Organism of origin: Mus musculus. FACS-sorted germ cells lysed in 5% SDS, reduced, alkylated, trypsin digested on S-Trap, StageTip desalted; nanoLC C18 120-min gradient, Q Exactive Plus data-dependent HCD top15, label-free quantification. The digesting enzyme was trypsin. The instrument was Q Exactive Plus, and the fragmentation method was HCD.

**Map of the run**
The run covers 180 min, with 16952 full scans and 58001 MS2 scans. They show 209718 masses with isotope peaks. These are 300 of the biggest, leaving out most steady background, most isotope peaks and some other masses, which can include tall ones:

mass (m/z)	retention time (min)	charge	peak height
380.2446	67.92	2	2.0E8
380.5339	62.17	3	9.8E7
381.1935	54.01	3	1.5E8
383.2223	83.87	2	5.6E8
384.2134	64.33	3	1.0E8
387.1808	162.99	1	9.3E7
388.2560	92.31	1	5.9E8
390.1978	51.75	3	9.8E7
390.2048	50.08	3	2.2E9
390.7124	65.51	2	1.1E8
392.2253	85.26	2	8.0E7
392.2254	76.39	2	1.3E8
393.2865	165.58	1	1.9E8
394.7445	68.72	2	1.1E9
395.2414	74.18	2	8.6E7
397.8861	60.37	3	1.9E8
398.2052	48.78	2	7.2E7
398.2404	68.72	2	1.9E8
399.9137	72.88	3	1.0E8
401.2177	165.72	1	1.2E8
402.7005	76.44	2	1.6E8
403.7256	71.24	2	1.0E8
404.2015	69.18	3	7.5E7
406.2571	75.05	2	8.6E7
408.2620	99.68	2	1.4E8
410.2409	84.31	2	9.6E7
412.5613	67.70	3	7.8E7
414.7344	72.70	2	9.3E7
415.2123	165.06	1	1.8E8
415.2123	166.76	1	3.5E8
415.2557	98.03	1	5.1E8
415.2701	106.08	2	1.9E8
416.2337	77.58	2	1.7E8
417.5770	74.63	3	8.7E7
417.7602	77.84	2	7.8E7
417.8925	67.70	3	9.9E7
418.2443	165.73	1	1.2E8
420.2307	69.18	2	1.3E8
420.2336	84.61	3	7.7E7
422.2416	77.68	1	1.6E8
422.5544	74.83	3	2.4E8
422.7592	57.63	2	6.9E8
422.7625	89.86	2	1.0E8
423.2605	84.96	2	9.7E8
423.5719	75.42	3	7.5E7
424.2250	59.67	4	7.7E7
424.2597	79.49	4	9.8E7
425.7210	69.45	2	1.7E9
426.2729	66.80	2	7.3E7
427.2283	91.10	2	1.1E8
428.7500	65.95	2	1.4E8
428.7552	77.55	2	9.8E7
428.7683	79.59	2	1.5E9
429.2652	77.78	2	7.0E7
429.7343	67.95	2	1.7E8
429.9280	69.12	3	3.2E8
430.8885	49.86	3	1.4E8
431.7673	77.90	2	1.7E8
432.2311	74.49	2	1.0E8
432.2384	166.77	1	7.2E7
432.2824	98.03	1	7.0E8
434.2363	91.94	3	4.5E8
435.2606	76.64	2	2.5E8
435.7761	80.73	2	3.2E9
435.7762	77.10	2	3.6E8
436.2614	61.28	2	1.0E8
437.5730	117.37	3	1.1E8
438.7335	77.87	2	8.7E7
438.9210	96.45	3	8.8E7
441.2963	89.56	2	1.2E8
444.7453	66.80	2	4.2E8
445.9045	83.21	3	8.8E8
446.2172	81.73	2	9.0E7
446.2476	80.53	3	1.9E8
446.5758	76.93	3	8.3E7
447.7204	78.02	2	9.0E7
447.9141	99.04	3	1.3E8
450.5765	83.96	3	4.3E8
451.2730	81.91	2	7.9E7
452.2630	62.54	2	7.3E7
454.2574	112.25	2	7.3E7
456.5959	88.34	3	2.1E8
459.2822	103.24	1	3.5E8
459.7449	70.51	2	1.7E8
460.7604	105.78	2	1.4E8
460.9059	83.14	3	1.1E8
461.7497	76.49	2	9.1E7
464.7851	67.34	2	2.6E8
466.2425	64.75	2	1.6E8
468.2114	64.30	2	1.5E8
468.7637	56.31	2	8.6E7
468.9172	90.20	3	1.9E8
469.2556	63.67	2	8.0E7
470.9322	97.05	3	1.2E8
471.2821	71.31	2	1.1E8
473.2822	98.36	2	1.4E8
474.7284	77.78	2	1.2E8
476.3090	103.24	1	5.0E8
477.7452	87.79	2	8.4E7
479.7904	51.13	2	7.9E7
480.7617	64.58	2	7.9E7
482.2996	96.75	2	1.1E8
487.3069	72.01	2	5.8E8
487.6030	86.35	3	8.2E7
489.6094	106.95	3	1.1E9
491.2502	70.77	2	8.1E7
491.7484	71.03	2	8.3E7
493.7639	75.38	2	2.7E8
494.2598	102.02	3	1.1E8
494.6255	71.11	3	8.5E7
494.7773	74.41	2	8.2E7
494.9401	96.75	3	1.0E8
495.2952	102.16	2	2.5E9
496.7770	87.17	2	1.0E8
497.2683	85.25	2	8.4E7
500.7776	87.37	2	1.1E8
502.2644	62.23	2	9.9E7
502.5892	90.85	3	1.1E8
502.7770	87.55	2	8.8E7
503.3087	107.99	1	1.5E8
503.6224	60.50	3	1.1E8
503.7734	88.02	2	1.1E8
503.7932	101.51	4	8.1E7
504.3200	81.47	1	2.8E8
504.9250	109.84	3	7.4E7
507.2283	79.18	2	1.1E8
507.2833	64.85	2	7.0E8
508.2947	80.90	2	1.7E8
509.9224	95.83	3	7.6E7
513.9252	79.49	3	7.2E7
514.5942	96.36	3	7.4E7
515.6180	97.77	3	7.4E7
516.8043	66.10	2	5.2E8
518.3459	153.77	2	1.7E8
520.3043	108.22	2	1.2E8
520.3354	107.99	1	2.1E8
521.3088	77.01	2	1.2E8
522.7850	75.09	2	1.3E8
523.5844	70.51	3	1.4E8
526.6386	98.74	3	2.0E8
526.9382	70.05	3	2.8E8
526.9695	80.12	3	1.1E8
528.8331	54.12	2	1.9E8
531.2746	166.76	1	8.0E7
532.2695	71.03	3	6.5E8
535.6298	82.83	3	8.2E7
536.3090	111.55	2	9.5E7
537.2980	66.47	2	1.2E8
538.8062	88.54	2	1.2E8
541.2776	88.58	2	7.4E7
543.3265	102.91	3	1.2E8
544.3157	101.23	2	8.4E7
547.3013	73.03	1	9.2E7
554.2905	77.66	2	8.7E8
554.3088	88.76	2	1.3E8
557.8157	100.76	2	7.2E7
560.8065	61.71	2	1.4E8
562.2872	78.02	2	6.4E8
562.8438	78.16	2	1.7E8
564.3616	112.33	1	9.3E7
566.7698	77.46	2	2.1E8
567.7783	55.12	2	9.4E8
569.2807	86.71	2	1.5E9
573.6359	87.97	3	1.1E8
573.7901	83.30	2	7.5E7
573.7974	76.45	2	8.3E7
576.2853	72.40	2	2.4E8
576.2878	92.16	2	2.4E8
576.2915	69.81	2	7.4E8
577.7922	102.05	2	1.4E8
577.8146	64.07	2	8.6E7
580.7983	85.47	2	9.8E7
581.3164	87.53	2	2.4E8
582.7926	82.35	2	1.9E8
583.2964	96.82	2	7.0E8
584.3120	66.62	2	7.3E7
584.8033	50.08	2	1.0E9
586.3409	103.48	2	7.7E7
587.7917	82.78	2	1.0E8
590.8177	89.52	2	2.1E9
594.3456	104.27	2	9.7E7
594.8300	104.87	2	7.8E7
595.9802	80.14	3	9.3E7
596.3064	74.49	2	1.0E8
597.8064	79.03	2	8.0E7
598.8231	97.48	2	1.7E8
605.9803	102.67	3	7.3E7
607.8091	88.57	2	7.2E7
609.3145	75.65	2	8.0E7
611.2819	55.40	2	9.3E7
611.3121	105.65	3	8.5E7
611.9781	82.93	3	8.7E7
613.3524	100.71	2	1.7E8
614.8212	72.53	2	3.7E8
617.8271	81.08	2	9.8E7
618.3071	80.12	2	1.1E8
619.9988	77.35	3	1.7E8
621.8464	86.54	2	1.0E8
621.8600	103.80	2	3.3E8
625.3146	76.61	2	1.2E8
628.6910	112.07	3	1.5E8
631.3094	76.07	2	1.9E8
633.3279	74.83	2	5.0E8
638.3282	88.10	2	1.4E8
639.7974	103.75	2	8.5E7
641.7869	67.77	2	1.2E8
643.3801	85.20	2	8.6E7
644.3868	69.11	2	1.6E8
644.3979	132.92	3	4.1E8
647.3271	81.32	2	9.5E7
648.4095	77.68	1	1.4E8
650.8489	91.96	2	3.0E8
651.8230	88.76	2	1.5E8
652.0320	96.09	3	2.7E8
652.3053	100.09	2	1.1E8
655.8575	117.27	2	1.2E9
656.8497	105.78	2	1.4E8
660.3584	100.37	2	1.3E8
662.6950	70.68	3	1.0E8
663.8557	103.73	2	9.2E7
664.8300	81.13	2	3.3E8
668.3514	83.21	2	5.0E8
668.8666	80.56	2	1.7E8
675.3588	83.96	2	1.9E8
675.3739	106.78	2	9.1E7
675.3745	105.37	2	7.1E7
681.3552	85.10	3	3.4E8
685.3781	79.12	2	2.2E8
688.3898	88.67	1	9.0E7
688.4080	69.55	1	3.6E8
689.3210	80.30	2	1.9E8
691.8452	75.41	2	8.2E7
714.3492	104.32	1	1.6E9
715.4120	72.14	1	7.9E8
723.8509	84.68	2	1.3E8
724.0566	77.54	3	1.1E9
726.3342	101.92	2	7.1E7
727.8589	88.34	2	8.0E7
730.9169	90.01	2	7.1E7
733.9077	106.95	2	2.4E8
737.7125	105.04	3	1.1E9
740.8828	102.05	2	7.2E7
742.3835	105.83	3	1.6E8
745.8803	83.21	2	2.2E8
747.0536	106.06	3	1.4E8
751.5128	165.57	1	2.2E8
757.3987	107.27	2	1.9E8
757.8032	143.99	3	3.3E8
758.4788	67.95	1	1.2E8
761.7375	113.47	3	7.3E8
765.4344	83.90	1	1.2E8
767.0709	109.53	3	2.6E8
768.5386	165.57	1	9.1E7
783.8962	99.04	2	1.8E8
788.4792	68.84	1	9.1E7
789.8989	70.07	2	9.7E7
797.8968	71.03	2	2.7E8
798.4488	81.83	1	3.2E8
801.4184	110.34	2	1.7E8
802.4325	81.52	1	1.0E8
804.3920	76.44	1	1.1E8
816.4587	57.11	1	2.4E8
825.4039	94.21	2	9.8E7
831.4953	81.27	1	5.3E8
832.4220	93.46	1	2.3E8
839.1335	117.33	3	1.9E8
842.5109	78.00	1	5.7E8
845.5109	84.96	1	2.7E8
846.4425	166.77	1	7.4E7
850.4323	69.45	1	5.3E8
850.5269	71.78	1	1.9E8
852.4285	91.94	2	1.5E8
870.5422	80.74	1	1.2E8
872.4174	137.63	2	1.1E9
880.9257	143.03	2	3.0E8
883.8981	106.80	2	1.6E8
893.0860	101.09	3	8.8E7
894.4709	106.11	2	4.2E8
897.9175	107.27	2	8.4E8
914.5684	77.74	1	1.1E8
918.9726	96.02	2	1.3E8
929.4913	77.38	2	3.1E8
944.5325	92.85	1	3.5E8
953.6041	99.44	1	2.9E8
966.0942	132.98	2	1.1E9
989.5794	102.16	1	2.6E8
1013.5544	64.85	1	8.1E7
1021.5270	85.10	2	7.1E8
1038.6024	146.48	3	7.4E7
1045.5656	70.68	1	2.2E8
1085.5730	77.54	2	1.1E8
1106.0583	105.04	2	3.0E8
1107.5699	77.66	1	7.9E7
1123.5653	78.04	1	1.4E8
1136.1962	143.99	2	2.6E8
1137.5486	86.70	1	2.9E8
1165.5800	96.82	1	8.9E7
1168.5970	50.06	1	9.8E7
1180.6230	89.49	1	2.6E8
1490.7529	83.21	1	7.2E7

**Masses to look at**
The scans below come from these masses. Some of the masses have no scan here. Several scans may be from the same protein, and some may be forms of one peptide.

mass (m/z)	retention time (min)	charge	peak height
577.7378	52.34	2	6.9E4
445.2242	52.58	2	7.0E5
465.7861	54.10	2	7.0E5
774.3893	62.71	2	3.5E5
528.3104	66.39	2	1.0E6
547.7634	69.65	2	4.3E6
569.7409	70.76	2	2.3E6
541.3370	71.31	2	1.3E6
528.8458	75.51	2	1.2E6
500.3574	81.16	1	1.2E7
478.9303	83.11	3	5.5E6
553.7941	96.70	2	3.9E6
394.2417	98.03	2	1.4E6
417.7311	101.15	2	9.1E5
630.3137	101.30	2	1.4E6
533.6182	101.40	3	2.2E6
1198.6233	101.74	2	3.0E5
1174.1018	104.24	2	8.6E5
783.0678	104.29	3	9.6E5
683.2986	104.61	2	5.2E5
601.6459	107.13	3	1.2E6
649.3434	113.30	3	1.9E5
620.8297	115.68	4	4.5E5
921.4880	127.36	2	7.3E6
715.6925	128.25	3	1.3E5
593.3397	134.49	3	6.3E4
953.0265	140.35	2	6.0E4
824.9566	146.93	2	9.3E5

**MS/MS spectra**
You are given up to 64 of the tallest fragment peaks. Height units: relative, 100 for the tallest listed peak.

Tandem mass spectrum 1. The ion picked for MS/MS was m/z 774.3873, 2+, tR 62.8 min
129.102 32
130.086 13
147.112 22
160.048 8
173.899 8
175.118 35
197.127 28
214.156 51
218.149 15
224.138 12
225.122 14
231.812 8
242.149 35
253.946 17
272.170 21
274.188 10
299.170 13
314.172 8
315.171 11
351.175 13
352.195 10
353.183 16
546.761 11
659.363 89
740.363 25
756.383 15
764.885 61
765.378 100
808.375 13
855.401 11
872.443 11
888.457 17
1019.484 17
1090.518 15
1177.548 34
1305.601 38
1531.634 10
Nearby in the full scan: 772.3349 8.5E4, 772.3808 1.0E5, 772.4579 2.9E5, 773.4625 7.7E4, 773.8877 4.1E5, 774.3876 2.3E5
Sequences that fit: none found

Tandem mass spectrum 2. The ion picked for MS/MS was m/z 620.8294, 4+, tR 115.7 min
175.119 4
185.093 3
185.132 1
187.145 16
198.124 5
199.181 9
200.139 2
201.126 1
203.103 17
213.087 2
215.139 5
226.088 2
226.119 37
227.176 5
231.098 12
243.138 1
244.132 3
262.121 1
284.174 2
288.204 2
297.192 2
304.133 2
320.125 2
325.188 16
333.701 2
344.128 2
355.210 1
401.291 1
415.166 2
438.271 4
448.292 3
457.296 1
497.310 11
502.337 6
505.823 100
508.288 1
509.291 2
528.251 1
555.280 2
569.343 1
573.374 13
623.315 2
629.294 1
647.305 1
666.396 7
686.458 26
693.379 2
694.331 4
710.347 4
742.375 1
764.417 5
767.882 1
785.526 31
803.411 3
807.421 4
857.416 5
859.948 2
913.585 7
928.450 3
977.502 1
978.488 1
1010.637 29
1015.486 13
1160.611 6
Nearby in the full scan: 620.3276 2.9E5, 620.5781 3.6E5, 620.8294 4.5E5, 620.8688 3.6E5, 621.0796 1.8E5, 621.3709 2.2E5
Sequences that fit:
1. TLETMALLAMDKPAYYPTIAHK as its M+2 isotope (0.90)
Protein: Testis-expressed protein 11 (Tex11, Q14AT2)
What each peak is: 187.145 a2; 215.139 b2; 284.174 y2; 325.188 y6-NH3++; 333.701 y6++; 355.210 y3; 569.343 y5; 629.294 b6-H2O; 647.305 b6; 666.396 y6; 742.375 b7-H2O; 767.882 y13++; 803.411 y14++; 859.948 y15++; 1160.611 y10

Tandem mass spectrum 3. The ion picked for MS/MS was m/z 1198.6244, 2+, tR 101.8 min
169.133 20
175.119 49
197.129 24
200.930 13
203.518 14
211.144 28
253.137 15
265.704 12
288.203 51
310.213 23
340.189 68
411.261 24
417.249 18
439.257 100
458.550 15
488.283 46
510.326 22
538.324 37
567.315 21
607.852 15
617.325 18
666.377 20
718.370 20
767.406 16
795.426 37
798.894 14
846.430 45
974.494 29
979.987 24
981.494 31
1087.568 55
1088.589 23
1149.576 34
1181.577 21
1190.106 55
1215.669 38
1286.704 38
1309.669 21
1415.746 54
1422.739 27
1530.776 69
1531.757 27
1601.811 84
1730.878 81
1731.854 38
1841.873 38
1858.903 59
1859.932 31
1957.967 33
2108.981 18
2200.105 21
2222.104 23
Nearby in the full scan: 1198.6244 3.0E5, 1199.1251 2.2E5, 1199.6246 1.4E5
Sequences that fit:
1. VPLEVQEADEAKLQQTEAELR (0.99)
Protein: Valine--tRNA ligase (Vars1, Q9Z1Q9)
What each peak is: 169.133 a2; 175.119 y1; 197.129 b2; 211.144 internal PL; 288.203 y2; 310.213 b3; 340.189 internal PLE; 411.261 a4; 417.249 y3; 439.257 b4; 488.283 y4; 510.326 a5; 538.324 b5; 567.315 internal PLEVQ; 617.325 y5; 666.377 b6; 718.370 y6; 795.426 b7; 846.430 y7; 974.494 y8; 981.494 b9; 1087.568 y9; 1181.577 b11; 1190.106 precursor-NH3++; 1215.669 y10; 1286.704 y11; 1309.669 b12; 1415.746 y12; 1422.739 b13; 1530.776 y13; 1601.811 y14; 1730.878 y15; 1841.873 y16-NH3; 1858.903 y16; 1957.967 y17; 2200.105 y19; 2222.104 b20

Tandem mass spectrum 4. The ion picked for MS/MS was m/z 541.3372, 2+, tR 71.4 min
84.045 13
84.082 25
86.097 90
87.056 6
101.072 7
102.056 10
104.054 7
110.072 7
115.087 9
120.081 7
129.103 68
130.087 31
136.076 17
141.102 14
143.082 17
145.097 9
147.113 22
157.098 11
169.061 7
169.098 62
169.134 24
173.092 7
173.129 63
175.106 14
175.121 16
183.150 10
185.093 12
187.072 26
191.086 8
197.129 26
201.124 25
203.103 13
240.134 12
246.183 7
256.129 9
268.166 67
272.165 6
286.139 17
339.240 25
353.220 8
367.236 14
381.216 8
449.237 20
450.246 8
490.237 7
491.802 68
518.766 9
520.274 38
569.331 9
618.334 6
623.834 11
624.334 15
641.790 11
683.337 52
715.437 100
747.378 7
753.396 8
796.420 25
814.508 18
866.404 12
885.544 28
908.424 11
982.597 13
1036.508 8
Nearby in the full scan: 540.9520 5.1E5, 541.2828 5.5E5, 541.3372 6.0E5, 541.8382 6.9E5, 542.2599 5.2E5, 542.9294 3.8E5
Sequences that fit:
1. VPAVPETLKK (0.99)
Protein: Large ribosomal subunit protein uL30 (Rpl7, P14148)
What each peak is: 84.045 imm(E-H2O); 84.082 imm(K-NH3); 86.097 imm(L/I); 102.056 imm(E); 129.103 y1-H2O; 130.087 y1-NH3; 147.113 y1; 169.134 a2; 197.129 b2; 268.166 b3; 339.240 a4; 367.236 b4; 491.802 y9++; 569.331 internal PETLK; 715.437 y6; 814.508 y7; 885.544 y8; 982.597 y9

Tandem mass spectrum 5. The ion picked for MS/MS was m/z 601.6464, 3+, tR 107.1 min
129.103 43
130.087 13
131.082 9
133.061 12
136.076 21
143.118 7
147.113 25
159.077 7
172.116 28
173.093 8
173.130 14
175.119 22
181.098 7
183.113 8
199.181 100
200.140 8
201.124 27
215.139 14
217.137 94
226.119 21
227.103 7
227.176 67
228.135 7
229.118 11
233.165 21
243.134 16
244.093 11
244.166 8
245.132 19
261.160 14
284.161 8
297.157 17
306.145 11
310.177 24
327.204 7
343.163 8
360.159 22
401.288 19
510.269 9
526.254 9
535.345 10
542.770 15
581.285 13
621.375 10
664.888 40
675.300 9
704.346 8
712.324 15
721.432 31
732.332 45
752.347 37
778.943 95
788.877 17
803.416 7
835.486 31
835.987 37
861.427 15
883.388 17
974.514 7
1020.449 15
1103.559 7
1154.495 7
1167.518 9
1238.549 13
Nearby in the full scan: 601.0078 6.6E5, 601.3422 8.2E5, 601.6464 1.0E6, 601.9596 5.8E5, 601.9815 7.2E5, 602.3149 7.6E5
Sequences that fit:
1. IILPQAFHMPESEYK (0.99)
Protein: Testis-expressed protein 11 (Tex11, Q14AT2)
What each peak is: 129.103 y1-H2O; 130.087 y1-NH3; 136.076 imm(Y); 147.113 y1; 199.181 a2; 227.176 b2; 297.157 internal PQA; 310.177 y2; 526.254 y4; 581.285 internal PQAFH; 675.300 y11-NH3++; 712.324 internal PQAFHM; 732.332 y12++; 752.347 y6; 788.877 y13++; 883.388 y7; 1020.449 y8; 1167.518 y9; 1238.549 y10

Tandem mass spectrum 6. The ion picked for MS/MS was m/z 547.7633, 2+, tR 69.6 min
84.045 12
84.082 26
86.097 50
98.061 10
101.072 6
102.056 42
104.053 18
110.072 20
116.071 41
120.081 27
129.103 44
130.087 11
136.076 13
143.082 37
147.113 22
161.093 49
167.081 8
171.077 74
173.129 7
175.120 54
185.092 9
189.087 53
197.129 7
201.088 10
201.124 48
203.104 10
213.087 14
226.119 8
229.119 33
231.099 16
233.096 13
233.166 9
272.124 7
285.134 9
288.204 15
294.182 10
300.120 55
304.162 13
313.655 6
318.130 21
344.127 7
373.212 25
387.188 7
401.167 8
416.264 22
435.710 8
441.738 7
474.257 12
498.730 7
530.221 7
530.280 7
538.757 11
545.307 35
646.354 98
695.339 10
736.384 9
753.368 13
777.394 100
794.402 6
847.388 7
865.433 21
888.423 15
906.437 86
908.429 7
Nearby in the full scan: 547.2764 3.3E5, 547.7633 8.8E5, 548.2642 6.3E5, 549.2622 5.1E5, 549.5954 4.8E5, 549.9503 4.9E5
Sequences that fit:
1. STEMTEQLR (0.99)
Protein: Testis-expressed protein 11 (Tex11, Q14AT2)
What each peak is: 84.045 imm(E-H2O); 86.097 imm(L/I); 101.072 imm(Q); 102.056 imm(E); 104.053 imm(M); 161.093 a2; 171.077 b2-H2O; 175.120 y1; 189.087 b2; 203.104 internal TE-CO; 213.087 internal TE-H2O; 231.099 internal TE; 233.096 internal MT; 288.204 y2; 300.120 b3-H2O; 318.130 b3; 416.264 y3; 538.757 precursor-H2O++; 545.307 y4; 646.354 y5; 777.394 y6; 888.423 y7-H2O; 906.437 y7

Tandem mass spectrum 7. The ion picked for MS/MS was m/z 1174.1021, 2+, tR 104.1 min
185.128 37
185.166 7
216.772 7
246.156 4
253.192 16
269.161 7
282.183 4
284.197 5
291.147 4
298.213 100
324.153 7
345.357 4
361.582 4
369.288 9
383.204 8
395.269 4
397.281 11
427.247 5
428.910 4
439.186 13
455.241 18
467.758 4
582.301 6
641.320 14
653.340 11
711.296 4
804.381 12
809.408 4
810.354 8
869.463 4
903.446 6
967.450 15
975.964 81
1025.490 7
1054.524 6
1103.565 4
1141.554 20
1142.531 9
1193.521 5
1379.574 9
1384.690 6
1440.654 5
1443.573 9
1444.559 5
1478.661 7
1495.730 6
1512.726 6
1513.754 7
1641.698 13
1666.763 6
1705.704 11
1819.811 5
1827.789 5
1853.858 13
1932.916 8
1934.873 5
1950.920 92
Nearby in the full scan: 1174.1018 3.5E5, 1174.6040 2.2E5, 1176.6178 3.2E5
Sequences that fit:
1. ALIVPPEDQGSVSSTNVAAQNHL (0.99)
Protein: Testis-expressed protein 11 (Tex11, Q14AT2)
What each peak is: 185.128 b2; 269.161 y2; 298.213 b3; 324.153 internal PPE; 369.288 a4; 383.204 y3; 397.281 b4; 439.186 internal PPED; 582.301 y5; 653.340 y6; 967.450 y19-NH3++; 975.964 y19++; 1025.490 y20++; 1054.524 y10; 1141.554 y11; 1384.690 y14; 1495.730 y15-NH3; 1512.726 y15; 1853.858 y18; 1932.916 y19-H2O; 1950.920 y19

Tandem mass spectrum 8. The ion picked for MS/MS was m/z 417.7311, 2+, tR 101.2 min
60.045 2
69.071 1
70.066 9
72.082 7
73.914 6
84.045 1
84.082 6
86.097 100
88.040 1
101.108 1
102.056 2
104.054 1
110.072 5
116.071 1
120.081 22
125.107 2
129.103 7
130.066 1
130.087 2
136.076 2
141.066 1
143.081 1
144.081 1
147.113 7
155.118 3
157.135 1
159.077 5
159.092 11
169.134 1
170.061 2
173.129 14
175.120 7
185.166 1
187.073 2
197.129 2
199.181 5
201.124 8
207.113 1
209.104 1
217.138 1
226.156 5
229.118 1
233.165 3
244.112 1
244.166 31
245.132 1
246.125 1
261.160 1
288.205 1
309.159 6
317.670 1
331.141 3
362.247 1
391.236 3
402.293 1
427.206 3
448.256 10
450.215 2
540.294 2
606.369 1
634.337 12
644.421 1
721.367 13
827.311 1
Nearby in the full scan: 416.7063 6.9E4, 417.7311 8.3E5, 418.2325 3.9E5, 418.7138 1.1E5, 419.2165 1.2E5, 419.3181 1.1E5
Sequences that fit:
1. LSWGFPK (0.99)
Protein: m7GpppN-mRNA hydrolase NUDT17 (Nudt17, Q9CWD3)
What each peak is: 60.045 imm(S); 70.066 imm(P); 84.082 imm(K-NH3); 86.097 imm(L/I); 101.108 imm(K); 120.081 imm(F); 129.103 y1-H2O; 130.087 y1-NH3; 147.113 y1; 159.092 imm(W); 173.129 a2; 201.124 b2; 226.156 y2-H2O; 244.166 y2; 309.159 y5-NH3++; 317.670 y5++; 331.141 internal SWG; 391.236 y3; 448.256 y4; 634.337 y5; 721.367 y6

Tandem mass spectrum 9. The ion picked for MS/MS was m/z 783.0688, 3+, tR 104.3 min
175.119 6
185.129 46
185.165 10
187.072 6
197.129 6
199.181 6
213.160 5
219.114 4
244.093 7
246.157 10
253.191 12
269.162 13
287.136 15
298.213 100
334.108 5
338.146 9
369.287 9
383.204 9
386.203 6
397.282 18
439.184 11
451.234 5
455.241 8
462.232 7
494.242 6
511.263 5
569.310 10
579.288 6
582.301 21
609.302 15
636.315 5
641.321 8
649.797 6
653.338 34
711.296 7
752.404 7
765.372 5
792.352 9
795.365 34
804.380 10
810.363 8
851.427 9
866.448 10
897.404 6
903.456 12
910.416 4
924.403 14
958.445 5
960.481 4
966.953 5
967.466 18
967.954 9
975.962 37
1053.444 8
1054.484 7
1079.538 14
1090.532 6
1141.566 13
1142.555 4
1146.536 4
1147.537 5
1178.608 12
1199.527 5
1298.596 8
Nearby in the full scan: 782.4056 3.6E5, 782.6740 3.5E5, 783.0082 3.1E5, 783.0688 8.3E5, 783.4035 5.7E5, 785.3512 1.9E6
The same neutral mass as scan 7, at another charge and at about the same time. Shared peaks include that scan's b3, b4, y2, y3, y5, y6, y11 and y19++.
Sequences that fit:
1. ALIVPPEDQGSVSSTNVAAQNHL (0.99)
Protein: Testis-expressed protein 11 (Tex11, Q14AT2)
What each peak is: 185.129 b2; 185.165 internal IV-CO; 197.129 internal VP; 213.160 internal IV; 244.093 internal DQ; 269.162 y2; 298.213 b3; 369.287 a4; 383.204 y3; 386.203 internal TNVA; 397.282 b4; 439.184 internal PPED; 494.242 y4-NH3; 511.263 y4; 582.301 y5; 636.315 y6-NH3; 653.338 y6; 752.404 y7; 866.448 y8; 966.953 y19-H2O++; 975.962 y19++; 1141.566 y11

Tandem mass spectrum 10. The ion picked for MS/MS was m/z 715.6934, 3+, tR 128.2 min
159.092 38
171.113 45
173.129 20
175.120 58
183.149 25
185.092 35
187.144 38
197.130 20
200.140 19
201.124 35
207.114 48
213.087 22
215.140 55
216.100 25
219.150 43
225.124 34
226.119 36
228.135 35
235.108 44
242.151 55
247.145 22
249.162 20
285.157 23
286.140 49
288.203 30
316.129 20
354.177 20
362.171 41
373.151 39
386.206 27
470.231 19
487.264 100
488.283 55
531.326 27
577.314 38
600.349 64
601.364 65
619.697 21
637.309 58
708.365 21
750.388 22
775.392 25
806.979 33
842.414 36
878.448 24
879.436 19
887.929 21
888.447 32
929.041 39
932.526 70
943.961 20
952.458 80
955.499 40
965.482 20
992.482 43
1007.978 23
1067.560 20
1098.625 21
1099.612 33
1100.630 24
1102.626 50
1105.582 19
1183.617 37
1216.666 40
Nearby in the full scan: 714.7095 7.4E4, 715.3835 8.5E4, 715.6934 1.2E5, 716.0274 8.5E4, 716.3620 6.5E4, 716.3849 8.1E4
Sequences that fit:
1. LQEMIDRFFTNISNFNR (0.90)
Protein: Testis-expressed protein 11 (Tex11, Q14AT2)
What each peak is: 175.120 y1; 225.124 b2-NH3; 242.151 b2; 637.309 y5; 708.365 y11++; 750.388 y6; 879.436 y14-NH3++; 887.929 y14++; 943.961 y15-NH3++; 952.458 y15++; 965.482 y8; 1007.978 y16-NH3++
Probable second peptide in the scan: GIDVQQVSLVINYDLPTNR/3 at m/z 715.39, with 171.113 b2; 286.140 b3; 487.264 y4; 600.349 y5; 992.482 y8

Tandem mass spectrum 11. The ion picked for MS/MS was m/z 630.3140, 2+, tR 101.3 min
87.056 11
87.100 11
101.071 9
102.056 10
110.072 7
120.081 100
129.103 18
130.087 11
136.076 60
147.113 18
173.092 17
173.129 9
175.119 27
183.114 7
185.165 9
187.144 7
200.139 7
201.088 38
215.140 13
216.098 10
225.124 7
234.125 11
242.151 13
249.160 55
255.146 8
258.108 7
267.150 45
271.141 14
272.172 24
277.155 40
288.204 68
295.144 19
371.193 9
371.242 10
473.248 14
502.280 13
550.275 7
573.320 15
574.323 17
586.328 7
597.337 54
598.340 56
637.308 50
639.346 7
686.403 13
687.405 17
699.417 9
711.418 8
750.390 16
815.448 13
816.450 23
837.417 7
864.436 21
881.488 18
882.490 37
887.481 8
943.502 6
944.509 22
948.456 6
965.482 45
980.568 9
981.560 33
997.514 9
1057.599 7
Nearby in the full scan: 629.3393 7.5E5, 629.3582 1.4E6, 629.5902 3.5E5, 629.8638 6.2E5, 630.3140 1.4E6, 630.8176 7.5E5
Against scan 10, this peptide measures about 885.44 Da lighter. Recurring here: that scan's y1, y5, y6 and y8.
Sequences that fit:
1. FFTNISNFNR (0.99)
Protein: Testis-expressed protein 11 (Tex11, Q14AT2)
What each peak is: 87.056 imm(N); 120.081 imm(F); 175.119 y1; 267.150 a2; 295.144 b2; 550.275 y4; 637.308 y5; 750.390 y6; 864.436 y7; 948.456 y8-NH3; 965.482 y8

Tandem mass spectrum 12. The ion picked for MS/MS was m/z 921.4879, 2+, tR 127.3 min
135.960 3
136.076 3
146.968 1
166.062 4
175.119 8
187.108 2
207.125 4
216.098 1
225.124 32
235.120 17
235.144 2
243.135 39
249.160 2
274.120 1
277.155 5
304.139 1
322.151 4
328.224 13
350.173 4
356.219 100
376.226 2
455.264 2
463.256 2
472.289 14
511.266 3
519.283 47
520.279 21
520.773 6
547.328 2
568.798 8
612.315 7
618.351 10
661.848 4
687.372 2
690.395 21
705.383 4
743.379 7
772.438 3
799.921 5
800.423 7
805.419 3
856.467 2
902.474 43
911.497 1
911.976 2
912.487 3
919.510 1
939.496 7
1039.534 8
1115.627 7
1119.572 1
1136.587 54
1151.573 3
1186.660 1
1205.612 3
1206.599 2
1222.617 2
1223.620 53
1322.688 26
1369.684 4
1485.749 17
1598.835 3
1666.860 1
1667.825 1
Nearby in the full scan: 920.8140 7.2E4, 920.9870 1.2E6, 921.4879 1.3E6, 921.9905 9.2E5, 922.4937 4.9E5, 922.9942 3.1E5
Sequences that fit:
1. [+43.0058]-SILYVSPHPDAFPSLR (0.85)
Protein: Valine--tRNA ligase (Vars1, Q9Z1Q9)
What each peak is: 136.076 imm(Y); 175.119 y1; 187.108 internal VS; 207.125 internal PH-CO; 235.120 internal PH; 249.160 internal LY-CO; 277.155 internal LY; 304.139 internal SPH-H2O; 322.151 internal SPH; 350.173 internal YVS; 376.226 internal LYV; 455.264 y4-NH3; 463.256 internal LYVS; 472.289 y4; 511.266 y9-H2O++; 520.279 b4; 568.798 y10++; 661.848 y12++; 690.395 y6; 743.379 y13++; 799.921 y14++; 800.423 y14++ isotope; 805.419 y7; 856.467 y15++; 902.474 y8; 1039.534 y9; 1136.587 y10; 1206.599 y11-NH3; 1322.688 y12; 1485.749 y13; 1598.835 y14

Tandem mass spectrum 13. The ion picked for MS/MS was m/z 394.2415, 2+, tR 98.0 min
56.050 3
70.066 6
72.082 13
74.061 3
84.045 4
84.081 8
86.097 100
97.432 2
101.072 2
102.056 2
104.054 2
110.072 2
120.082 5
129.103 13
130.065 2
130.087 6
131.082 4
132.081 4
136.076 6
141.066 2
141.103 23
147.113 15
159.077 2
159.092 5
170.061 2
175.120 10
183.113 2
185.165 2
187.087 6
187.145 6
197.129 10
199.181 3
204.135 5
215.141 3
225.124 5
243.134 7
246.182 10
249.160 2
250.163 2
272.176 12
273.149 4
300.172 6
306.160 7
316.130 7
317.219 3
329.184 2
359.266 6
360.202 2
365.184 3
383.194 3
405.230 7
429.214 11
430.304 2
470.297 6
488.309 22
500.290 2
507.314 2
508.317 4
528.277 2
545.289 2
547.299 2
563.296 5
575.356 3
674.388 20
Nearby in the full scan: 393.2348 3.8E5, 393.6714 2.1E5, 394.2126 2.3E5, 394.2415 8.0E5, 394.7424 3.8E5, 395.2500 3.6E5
Sequences that fit:
1. NGKEVLK (0.85)
Protein: Avidin (AVD, P02701, Gallus gallus), a common contaminant
What each peak is: 72.082 imm(V); 84.045 imm(E-H2O); 84.081 imm(K-NH3); 86.097 imm(L/I); 102.056 imm(E); 129.103 y1-H2O; 130.087 y1-NH3; 147.113 y1; 272.176 a3; 300.172 b3; 359.266 y3; 429.214 b4; 470.297 y4-H2O; 488.309 y4; 528.277 b5

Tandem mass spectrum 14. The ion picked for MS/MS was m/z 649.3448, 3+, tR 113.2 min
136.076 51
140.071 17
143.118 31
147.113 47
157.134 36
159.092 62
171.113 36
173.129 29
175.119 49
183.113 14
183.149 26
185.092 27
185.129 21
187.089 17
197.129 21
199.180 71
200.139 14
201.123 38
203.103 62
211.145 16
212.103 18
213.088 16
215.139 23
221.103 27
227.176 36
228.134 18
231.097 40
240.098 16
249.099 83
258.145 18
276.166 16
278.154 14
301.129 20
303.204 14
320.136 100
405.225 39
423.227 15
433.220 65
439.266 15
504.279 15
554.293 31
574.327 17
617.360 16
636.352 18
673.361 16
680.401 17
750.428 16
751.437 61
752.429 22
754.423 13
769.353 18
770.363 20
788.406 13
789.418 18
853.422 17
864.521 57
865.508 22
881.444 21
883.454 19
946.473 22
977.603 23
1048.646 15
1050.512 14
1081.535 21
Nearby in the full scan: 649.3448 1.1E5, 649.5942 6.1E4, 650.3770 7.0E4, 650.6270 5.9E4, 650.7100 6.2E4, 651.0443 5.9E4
Sequences that fit:
1. IAWNLAVQSEKDLEAMK (0.60)
Protein: Testis-expressed protein 11 (Tex11, Q14AT2), if the peptide is right
What each peak is: 147.113 y1; 157.134 a2; 159.092 imm(W); 185.129 b2; 278.154 y2; 750.428 b7-H2O; 788.406 y14++; 881.444 y15++; 1050.512 y9

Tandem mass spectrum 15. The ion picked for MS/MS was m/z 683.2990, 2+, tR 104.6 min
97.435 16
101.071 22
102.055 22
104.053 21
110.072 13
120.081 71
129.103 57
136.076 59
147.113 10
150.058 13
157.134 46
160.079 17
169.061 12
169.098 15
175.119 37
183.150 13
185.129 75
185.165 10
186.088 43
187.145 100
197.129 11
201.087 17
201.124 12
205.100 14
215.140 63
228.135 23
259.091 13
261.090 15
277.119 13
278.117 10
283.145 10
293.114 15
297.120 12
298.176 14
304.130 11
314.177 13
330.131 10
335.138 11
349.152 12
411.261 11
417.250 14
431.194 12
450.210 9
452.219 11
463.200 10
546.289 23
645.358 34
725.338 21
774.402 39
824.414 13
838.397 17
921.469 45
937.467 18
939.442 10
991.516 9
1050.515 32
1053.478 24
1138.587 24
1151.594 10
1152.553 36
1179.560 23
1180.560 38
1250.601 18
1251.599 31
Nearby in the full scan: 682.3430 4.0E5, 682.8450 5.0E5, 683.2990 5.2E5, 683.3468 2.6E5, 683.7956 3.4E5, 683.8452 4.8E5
Sequences that fit:
1. ANYEYYVQGQM (0.99)
Protein: Nuclear pore complex protein Nup133 (Nup133, Q8R0G9)
What each peak is: 101.071 imm(Q); 102.055 imm(E); 104.053 imm(M); 136.076 imm(Y); 150.058 y1; 169.061 b2-NH3; 186.088 b2; 261.090 y2-NH3; 278.117 y2; 335.138 y3; 349.152 b3; 463.200 y4; 725.338 y6
Probable second peptide in the scan: IAEEFEVELER/2 at m/z 682.34, with 175.119 y1; 185.129 b2; 417.250 y3; 546.289 y4; 645.358 y5; 774.402 y6; 921.469 y7; 1050.515 y8; 1179.560 y9; 1250.601 y10

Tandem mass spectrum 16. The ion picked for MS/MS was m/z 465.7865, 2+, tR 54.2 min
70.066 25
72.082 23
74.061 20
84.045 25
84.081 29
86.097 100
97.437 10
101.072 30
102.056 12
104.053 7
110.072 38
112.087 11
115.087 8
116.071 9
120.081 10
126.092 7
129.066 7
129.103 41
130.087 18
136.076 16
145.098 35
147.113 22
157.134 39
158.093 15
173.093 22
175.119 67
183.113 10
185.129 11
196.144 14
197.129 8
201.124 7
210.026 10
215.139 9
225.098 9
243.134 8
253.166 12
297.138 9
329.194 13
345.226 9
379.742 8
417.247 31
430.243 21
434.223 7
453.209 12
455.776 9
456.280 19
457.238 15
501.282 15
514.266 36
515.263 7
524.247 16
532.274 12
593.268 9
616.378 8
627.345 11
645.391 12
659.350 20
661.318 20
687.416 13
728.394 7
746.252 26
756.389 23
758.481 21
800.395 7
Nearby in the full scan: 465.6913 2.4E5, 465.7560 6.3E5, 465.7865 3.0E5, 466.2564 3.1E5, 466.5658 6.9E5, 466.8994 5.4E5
Sequences that fit:
1. TALEQIKK (0.90)
Protein: Testis-expressed protein 11 (Tex11, Q14AT2)
What each peak is: 74.061 a1; 84.045 imm(E-H2O); 84.081 imm(K-NH3); 86.097 imm(L/I); 101.072 imm(Q); 102.056 imm(E); 129.103 y1-H2O; 130.087 y1-NH3; 145.098 a2; 147.113 y1; 173.093 b2; 379.742 y6++; 645.391 y5; 758.481 y6
Probable second peptide in the scan: HSLDASQGTATGPR/3 at m/z 466.57, with 175.119 y1; 225.098 b2; 329.194 y3; 430.243 y4; 453.209 b4; 501.282 y5; 524.247 b5; 659.350 y7

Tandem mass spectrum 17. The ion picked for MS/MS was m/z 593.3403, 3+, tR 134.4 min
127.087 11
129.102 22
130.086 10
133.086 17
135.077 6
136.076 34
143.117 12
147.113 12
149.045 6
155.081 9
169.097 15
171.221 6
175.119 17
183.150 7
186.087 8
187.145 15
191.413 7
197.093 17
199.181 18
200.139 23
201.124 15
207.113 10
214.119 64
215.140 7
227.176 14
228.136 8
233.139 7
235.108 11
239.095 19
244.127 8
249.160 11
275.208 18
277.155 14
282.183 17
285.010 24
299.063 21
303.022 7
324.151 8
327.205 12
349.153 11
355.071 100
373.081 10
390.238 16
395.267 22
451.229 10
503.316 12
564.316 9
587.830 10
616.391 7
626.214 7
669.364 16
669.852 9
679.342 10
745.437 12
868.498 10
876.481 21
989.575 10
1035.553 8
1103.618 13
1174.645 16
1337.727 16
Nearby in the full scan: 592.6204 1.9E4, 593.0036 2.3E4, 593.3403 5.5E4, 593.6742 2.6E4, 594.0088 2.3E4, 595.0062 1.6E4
Sequences that fit:
1. VNLLYANLMEILDKK as its M+1 isotope (0.99)
Protein: Testis-expressed protein 11 (Tex11, Q14AT2)
What each peak is: 129.102 y1-H2O; 130.086 y1-NH3; 136.076 imm(Y); 147.113 y1; 197.093 b2-NH3; 214.119 b2; 275.208 y2; 327.205 b3; 349.153 internal YAN; 390.238 y3; 503.316 y4; 587.830 y10++; 616.391 y5; 669.364 y11++; 745.437 y6; 876.481 y7; 989.575 y8; 1103.618 y9; 1174.645 y10; 1337.727 y11

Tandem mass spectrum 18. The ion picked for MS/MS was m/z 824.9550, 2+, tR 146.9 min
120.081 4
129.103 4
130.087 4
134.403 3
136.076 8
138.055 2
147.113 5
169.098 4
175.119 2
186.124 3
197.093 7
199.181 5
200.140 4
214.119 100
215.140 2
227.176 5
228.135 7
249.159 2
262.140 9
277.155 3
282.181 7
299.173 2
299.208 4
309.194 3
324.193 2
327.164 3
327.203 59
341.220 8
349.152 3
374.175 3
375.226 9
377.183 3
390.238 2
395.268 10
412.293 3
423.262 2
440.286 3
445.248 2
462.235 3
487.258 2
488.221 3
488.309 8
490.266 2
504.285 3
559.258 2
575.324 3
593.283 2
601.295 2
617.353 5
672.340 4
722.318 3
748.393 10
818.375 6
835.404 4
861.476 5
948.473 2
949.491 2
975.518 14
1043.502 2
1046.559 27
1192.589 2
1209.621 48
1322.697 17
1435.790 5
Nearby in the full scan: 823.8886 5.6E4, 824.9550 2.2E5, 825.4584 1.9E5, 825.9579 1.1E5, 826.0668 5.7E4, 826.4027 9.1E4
Sequences that fit:
1. VNLLYANLMEILDK (0.99)
Protein: Testis-expressed protein 11 (Tex11, Q14AT2)
What each peak is: 129.103 y1-H2O; 130.087 y1-NH3; 136.076 imm(Y); 147.113 y1; 186.124 a2; 197.093 b2-NH3; 199.181 internal LL-CO; 200.140 internal NL-CO; 214.119 b2; 227.176 internal LL; 228.135 internal NL; 249.159 internal LY-CO; 262.140 y2; 277.155 internal LY; 299.173 internal ANL; 299.208 a3; 309.194 b3-H2O; 327.203 b3; 341.220 internal NLL; 349.152 internal YAN; 374.175 internal LME; 375.226 y3; 390.238 internal LLY; 412.293 a4; 423.262 b4-NH3; 440.286 b4; 462.235 internal LYAN; 487.258 internal LMEI; 488.221 internal NLME; 488.309 y4; 504.285 internal NLLY; 617.353 y5; 748.393 y6; 861.476 y7; 975.518 y8; 1046.559 y9; 1192.589 y10-NH3; 1209.621 y10; 1322.697 y11; 1435.790 y12

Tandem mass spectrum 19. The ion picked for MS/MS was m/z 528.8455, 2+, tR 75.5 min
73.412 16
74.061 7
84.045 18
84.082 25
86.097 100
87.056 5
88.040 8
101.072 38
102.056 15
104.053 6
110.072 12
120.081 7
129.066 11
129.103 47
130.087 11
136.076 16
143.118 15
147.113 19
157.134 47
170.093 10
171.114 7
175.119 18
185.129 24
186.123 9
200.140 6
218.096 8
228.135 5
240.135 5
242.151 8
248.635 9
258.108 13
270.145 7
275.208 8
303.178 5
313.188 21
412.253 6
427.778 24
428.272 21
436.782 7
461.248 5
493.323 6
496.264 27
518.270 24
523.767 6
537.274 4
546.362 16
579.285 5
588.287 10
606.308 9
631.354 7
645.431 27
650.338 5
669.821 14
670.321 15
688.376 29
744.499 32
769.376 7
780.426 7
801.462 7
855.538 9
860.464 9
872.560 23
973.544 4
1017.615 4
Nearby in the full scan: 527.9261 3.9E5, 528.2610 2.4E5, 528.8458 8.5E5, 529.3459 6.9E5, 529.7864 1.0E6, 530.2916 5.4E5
Sequences that fit:
1. ALQVVSALKK (0.99)
Protein: Testis-expressed protein 11 (Tex11, Q14AT2)
What each peak is: 84.045 imm(Q-NH3); 84.082 imm(K-NH3); 86.097 imm(L/I); 101.072 imm(Q); 129.103 y1-H2O; 130.087 y1-NH3; 147.113 y1; 157.134 a2; 185.129 b2; 200.140 internal QV-CO; 228.135 internal QV; 242.151 internal LQ; 275.208 y2; 313.188 b3; 412.253 b4; 427.778 y8-H2O++; 428.272 y8-NH3++; 436.782 y8++; 493.323 y9++; 546.362 y5; 645.431 y6; 744.499 y7; 855.538 y8-NH3; 872.560 y8

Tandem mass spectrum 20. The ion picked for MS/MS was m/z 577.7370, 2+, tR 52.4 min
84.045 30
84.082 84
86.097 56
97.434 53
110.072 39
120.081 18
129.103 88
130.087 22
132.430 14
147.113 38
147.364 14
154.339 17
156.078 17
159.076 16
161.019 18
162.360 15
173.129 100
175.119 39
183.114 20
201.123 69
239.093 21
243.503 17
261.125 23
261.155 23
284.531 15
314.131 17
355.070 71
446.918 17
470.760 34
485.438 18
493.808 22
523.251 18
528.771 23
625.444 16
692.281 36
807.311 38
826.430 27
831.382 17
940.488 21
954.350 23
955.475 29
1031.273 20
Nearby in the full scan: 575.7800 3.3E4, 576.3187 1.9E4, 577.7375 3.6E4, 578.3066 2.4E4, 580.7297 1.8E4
Sequences that fit:
1. SLM[+15.9949]DGESEDR (0.90)
Protein: Testis-expressed protein 11 (Tex11, Q14AT2)
What each peak is: 84.045 imm(E-H2O); 86.097 imm(L/I); 173.129 a2; 175.119 y1; 183.114 b2-H2O; 201.123 b2; 692.281 y6; 807.311 y7; 954.350 y8

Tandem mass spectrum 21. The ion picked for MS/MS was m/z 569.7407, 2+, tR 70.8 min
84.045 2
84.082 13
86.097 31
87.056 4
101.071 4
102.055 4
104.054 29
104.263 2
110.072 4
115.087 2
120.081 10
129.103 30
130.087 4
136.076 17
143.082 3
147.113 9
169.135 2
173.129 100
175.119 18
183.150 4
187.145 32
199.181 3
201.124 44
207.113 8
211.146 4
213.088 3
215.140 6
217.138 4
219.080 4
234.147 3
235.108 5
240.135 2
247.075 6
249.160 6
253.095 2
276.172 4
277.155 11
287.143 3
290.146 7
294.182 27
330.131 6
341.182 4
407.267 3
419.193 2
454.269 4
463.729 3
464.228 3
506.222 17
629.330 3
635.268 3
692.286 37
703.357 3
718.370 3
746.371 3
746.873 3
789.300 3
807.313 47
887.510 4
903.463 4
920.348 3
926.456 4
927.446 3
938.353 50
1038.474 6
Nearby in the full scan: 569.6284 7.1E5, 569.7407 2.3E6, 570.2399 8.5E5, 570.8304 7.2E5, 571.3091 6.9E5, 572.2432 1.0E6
Against scan 20, the neutral mass is about 15.99 Da lighter. Shared peaks include that scan's b2, y1, y6 and y7. Shifted by that mass: scan 20's y8 to 938.353.
Sequences that fit:
1. SLMDGESEDR (0.99)
Protein: Testis-expressed protein 11 (Tex11, Q14AT2)
What each peak is: 84.045 imm(E-H2O); 86.097 imm(L/I); 102.055 imm(E); 104.054 imm(M); 173.129 a2; 175.119 y1; 201.124 b2; 219.080 internal MD-CO; 247.075 internal MD; 290.146 y2; 419.193 y3; 506.222 y4; 635.268 y5; 692.286 y6; 789.300 y7-H2O; 807.313 y7; 920.348 y8-H2O; 938.353 y8

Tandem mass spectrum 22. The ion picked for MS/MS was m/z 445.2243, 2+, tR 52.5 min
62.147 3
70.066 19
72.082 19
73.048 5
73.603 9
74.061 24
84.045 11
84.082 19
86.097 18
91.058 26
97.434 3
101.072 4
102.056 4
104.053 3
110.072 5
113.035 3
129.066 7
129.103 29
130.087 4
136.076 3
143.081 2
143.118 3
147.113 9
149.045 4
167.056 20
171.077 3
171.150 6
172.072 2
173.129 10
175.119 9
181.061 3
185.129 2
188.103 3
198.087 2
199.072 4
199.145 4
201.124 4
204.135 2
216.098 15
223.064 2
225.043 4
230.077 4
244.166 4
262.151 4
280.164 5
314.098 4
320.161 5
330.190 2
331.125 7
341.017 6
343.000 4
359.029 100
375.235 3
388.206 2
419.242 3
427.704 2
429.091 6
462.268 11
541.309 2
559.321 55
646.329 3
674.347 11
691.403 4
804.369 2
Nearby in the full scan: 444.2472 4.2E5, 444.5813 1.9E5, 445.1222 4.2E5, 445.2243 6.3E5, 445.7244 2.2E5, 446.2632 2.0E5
Sequences that fit:
1. TNDPSLSR (0.99)
Protein: Testis-expressed protein 11 (Tex11, Q14AT2)
What each peak is: 70.066 imm(P); 74.061 a1; 86.097 imm(L/I); 175.119 y1; 188.103 a2; 198.087 b2-H2O; 199.072 b2-NH3; 216.098 b2; 262.151 y2; 280.164 y5++; 314.098 b3-NH3; 331.125 b3; 375.235 y3; 462.268 y4; 541.309 y5-H2O; 559.321 y5; 674.347 y6

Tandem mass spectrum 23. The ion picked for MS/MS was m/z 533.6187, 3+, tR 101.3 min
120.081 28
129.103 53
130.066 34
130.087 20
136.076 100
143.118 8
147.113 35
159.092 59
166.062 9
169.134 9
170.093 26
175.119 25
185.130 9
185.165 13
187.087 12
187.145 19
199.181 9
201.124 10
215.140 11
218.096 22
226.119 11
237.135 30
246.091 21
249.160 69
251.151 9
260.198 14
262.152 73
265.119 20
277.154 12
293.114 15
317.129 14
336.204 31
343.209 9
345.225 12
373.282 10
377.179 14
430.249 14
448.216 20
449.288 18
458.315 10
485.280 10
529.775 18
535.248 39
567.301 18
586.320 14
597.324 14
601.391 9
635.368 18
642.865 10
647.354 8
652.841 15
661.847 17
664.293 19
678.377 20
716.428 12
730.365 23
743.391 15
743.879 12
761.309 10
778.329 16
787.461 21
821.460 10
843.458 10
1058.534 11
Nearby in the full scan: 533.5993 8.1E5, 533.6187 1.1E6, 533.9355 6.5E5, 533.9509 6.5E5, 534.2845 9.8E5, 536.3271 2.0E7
Sequences that fit:
1. LYEYDKADLDLIK (0.99)
Protein: Testis-expressed protein 11 (Tex11, Q14AT2)
What each peak is: 129.103 y1-H2O; 130.087 y1-NH3; 136.076 imm(Y); 147.113 y1; 187.145 y3++; 249.160 a2; 260.198 y2; 277.154 b2; 373.282 y3; 597.324 y10++; 601.391 y5; 652.841 y11-H2O++; 661.847 y11++; 716.428 y6; 787.461 y7
Probable second peptide in the scan: VHVLWWNESADSR/3 at m/z 533.60, with 175.119 y1; 237.135 b2; 262.152 y2; 336.204 b3; 377.179 y3; 448.216 y4; 449.288 b4; 535.248 y5; 635.368 b5; 664.293 y6

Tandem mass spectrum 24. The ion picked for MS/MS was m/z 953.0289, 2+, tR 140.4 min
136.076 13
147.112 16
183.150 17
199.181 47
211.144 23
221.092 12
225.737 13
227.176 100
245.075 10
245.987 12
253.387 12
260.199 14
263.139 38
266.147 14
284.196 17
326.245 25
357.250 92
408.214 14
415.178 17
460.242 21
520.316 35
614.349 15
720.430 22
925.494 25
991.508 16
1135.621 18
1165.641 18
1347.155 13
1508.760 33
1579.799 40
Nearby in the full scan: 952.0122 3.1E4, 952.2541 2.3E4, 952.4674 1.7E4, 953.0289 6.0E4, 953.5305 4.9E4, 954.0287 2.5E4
Sequences that fit:
1. LLVADEVW[+31.9898]NISLYPLK (0.85)
Protein: Testis-expressed protein 11 (Tex11, Q14AT2)
What each peak is: 136.076 imm(Y); 147.112 y1; 183.150 internal PL-CO; 199.181 a2; 211.144 internal PL; 227.176 b2; 245.075 internal DE; 260.199 y2; 284.196 internal LVA; 326.245 b3; 357.250 y3; 520.316 y4; 720.430 y6; 1165.641 y9; 1508.760 y12; 1579.799 y13

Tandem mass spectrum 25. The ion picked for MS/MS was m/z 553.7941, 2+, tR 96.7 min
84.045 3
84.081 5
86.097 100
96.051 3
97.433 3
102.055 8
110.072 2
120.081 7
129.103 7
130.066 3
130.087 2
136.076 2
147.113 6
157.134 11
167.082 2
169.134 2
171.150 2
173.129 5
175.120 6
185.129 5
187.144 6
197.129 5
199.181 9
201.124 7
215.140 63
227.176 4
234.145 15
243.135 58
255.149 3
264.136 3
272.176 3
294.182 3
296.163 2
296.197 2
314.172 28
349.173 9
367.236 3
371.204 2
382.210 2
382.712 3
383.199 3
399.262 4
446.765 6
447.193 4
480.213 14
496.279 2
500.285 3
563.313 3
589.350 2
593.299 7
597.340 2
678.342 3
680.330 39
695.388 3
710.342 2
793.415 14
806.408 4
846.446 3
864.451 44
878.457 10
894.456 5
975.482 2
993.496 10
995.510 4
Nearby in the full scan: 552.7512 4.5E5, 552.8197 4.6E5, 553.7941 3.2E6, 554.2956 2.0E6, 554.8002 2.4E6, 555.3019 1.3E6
Sequences that fit:
1. LEAISIMDSK (0.99)
Protein: Valine--tRNA ligase (Vars1, Q9Z1Q9)
What each peak is: 84.045 imm(E-H2O); 84.081 imm(K-NH3); 86.097 imm(L/I); 102.055 imm(E); 129.103 y1-H2O; 130.087 y1-NH3; 147.113 y1; 157.134 internal AI-CO; 173.129 internal IS-CO; 185.129 internal AI; 201.124 internal IS; 215.140 a2; 234.145 y2; 243.135 b2; 296.163 b3-H2O; 314.172 b3; 349.173 y3; 447.193 internal SIMD; 480.213 y4; 496.279 b5-H2O; 593.299 y5; 680.330 y6; 793.415 y7; 846.446 y8-H2O; 864.451 y8; 975.482 y9-H2O; 993.496 y9

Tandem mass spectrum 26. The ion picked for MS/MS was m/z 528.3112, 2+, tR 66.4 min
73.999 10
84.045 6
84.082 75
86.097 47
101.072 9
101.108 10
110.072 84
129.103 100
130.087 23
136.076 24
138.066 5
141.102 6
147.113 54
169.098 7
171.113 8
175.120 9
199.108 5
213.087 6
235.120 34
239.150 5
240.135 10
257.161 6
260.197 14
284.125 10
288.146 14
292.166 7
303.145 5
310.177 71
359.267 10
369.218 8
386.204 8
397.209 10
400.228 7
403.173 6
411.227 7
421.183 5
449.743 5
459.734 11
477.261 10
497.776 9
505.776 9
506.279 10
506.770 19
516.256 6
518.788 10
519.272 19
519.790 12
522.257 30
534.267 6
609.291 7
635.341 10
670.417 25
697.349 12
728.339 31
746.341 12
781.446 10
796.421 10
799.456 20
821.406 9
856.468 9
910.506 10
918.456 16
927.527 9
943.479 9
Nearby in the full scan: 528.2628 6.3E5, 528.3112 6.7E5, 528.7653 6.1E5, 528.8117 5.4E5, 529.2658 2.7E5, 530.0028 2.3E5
Sequences that fit:
1. KQEPVDVLK (0.99)
Protein: Testis-expressed protein 11 (Tex11, Q14AT2)
What each peak is: 84.045 imm(E-H2O); 84.082 imm(K-NH3); 86.097 imm(L/I); 101.072 imm(Q); 101.108 a1; 129.103 y1-H2O; 130.087 y1-NH3; 147.113 y1; 239.150 b2-H2O; 240.135 b2-NH3; 257.161 b2; 260.197 y2; 359.267 y3; 386.204 b3; 400.228 y7++; 411.227 internal PVDV; 670.417 y6; 697.349 b6; 781.446 y7-H2O; 796.421 b7; 799.456 y7

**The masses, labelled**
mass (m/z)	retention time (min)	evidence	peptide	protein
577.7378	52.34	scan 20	SLM[+15.9949]DGESEDR	Tex11
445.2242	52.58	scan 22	TNDPSLSR	Tex11
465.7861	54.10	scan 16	TALEQIKK	Tex11
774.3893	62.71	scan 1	unlabelled	-
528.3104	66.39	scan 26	KQEPVDVLK	Tex11
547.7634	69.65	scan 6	STEMTEQLR	Tex11
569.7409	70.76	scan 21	SLMDGESEDR	Tex11
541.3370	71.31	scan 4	VPAVPETLKK	Rpl7
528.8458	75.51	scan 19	ALQVVSALKK	Tex11
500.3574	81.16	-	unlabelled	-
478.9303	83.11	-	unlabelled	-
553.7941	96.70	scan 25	LEAISIMDSK	Vars1
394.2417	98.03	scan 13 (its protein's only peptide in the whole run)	NGKEVLK	AVD of Gallus gallus, a contaminant (rests on one peptide)
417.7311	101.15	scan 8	LSWGFPK	Nudt17
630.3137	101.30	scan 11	FFTNISNFNR	Tex11
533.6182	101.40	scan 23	LYEYDKADLDLIK	Tex11
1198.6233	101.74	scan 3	VPLEVQEADEAKLQQTEAELR	Vars1
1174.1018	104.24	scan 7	ALIVPPEDQGSVSSTNVAAQNHL	Tex11
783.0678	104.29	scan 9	ALIVPPEDQGSVSSTNVAAQNHL	Tex11
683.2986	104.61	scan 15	ANYEYYVQGQM	Nup133
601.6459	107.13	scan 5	IILPQAFHMPESEYK	Tex11
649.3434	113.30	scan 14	IAWNLAVQSEKDLEAMK (uncertain)	Tex11, if the peptide is right
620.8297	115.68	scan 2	TLETMALLAMDKPAYYPTIAHK as its M+2 isotope	Tex11
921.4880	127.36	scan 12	[+43.0058]-SILYVSPHPDAFPSLR	Vars1
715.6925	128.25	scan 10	LQEMIDRFFTNISNFNR	Tex11
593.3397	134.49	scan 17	VNLLYANLMEILDKK as its M+1 isotope	Tex11
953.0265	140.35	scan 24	LLVADEVW[+31.9898]NISLYPLK	Tex11
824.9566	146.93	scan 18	VNLLYANLMEILDK	Tex11

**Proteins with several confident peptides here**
- Scans 2, 5, 6, 7, 9, 10, 11, 16, 17, 18, 19, 20, 21, 22, 23, 24 and 26: 15 peptides of Testis-expressed protein 11 (Tex11, Q14AT2). These scans cover residues 28-44, 432-444, 496-515, 571-585, 696-703, 737-744, 759-780, 791-799, 810-825, 897-911 and 916-947 of its 947 residues. Scan 14 may belong here too.
- Scans 3, 12 and 25: 3 peptides of Valine--tRNA ligase (Vars1, Q9Z1Q9). These scans cover residues 2-17, 608-617 and 1230-1250 of its 1263 residues.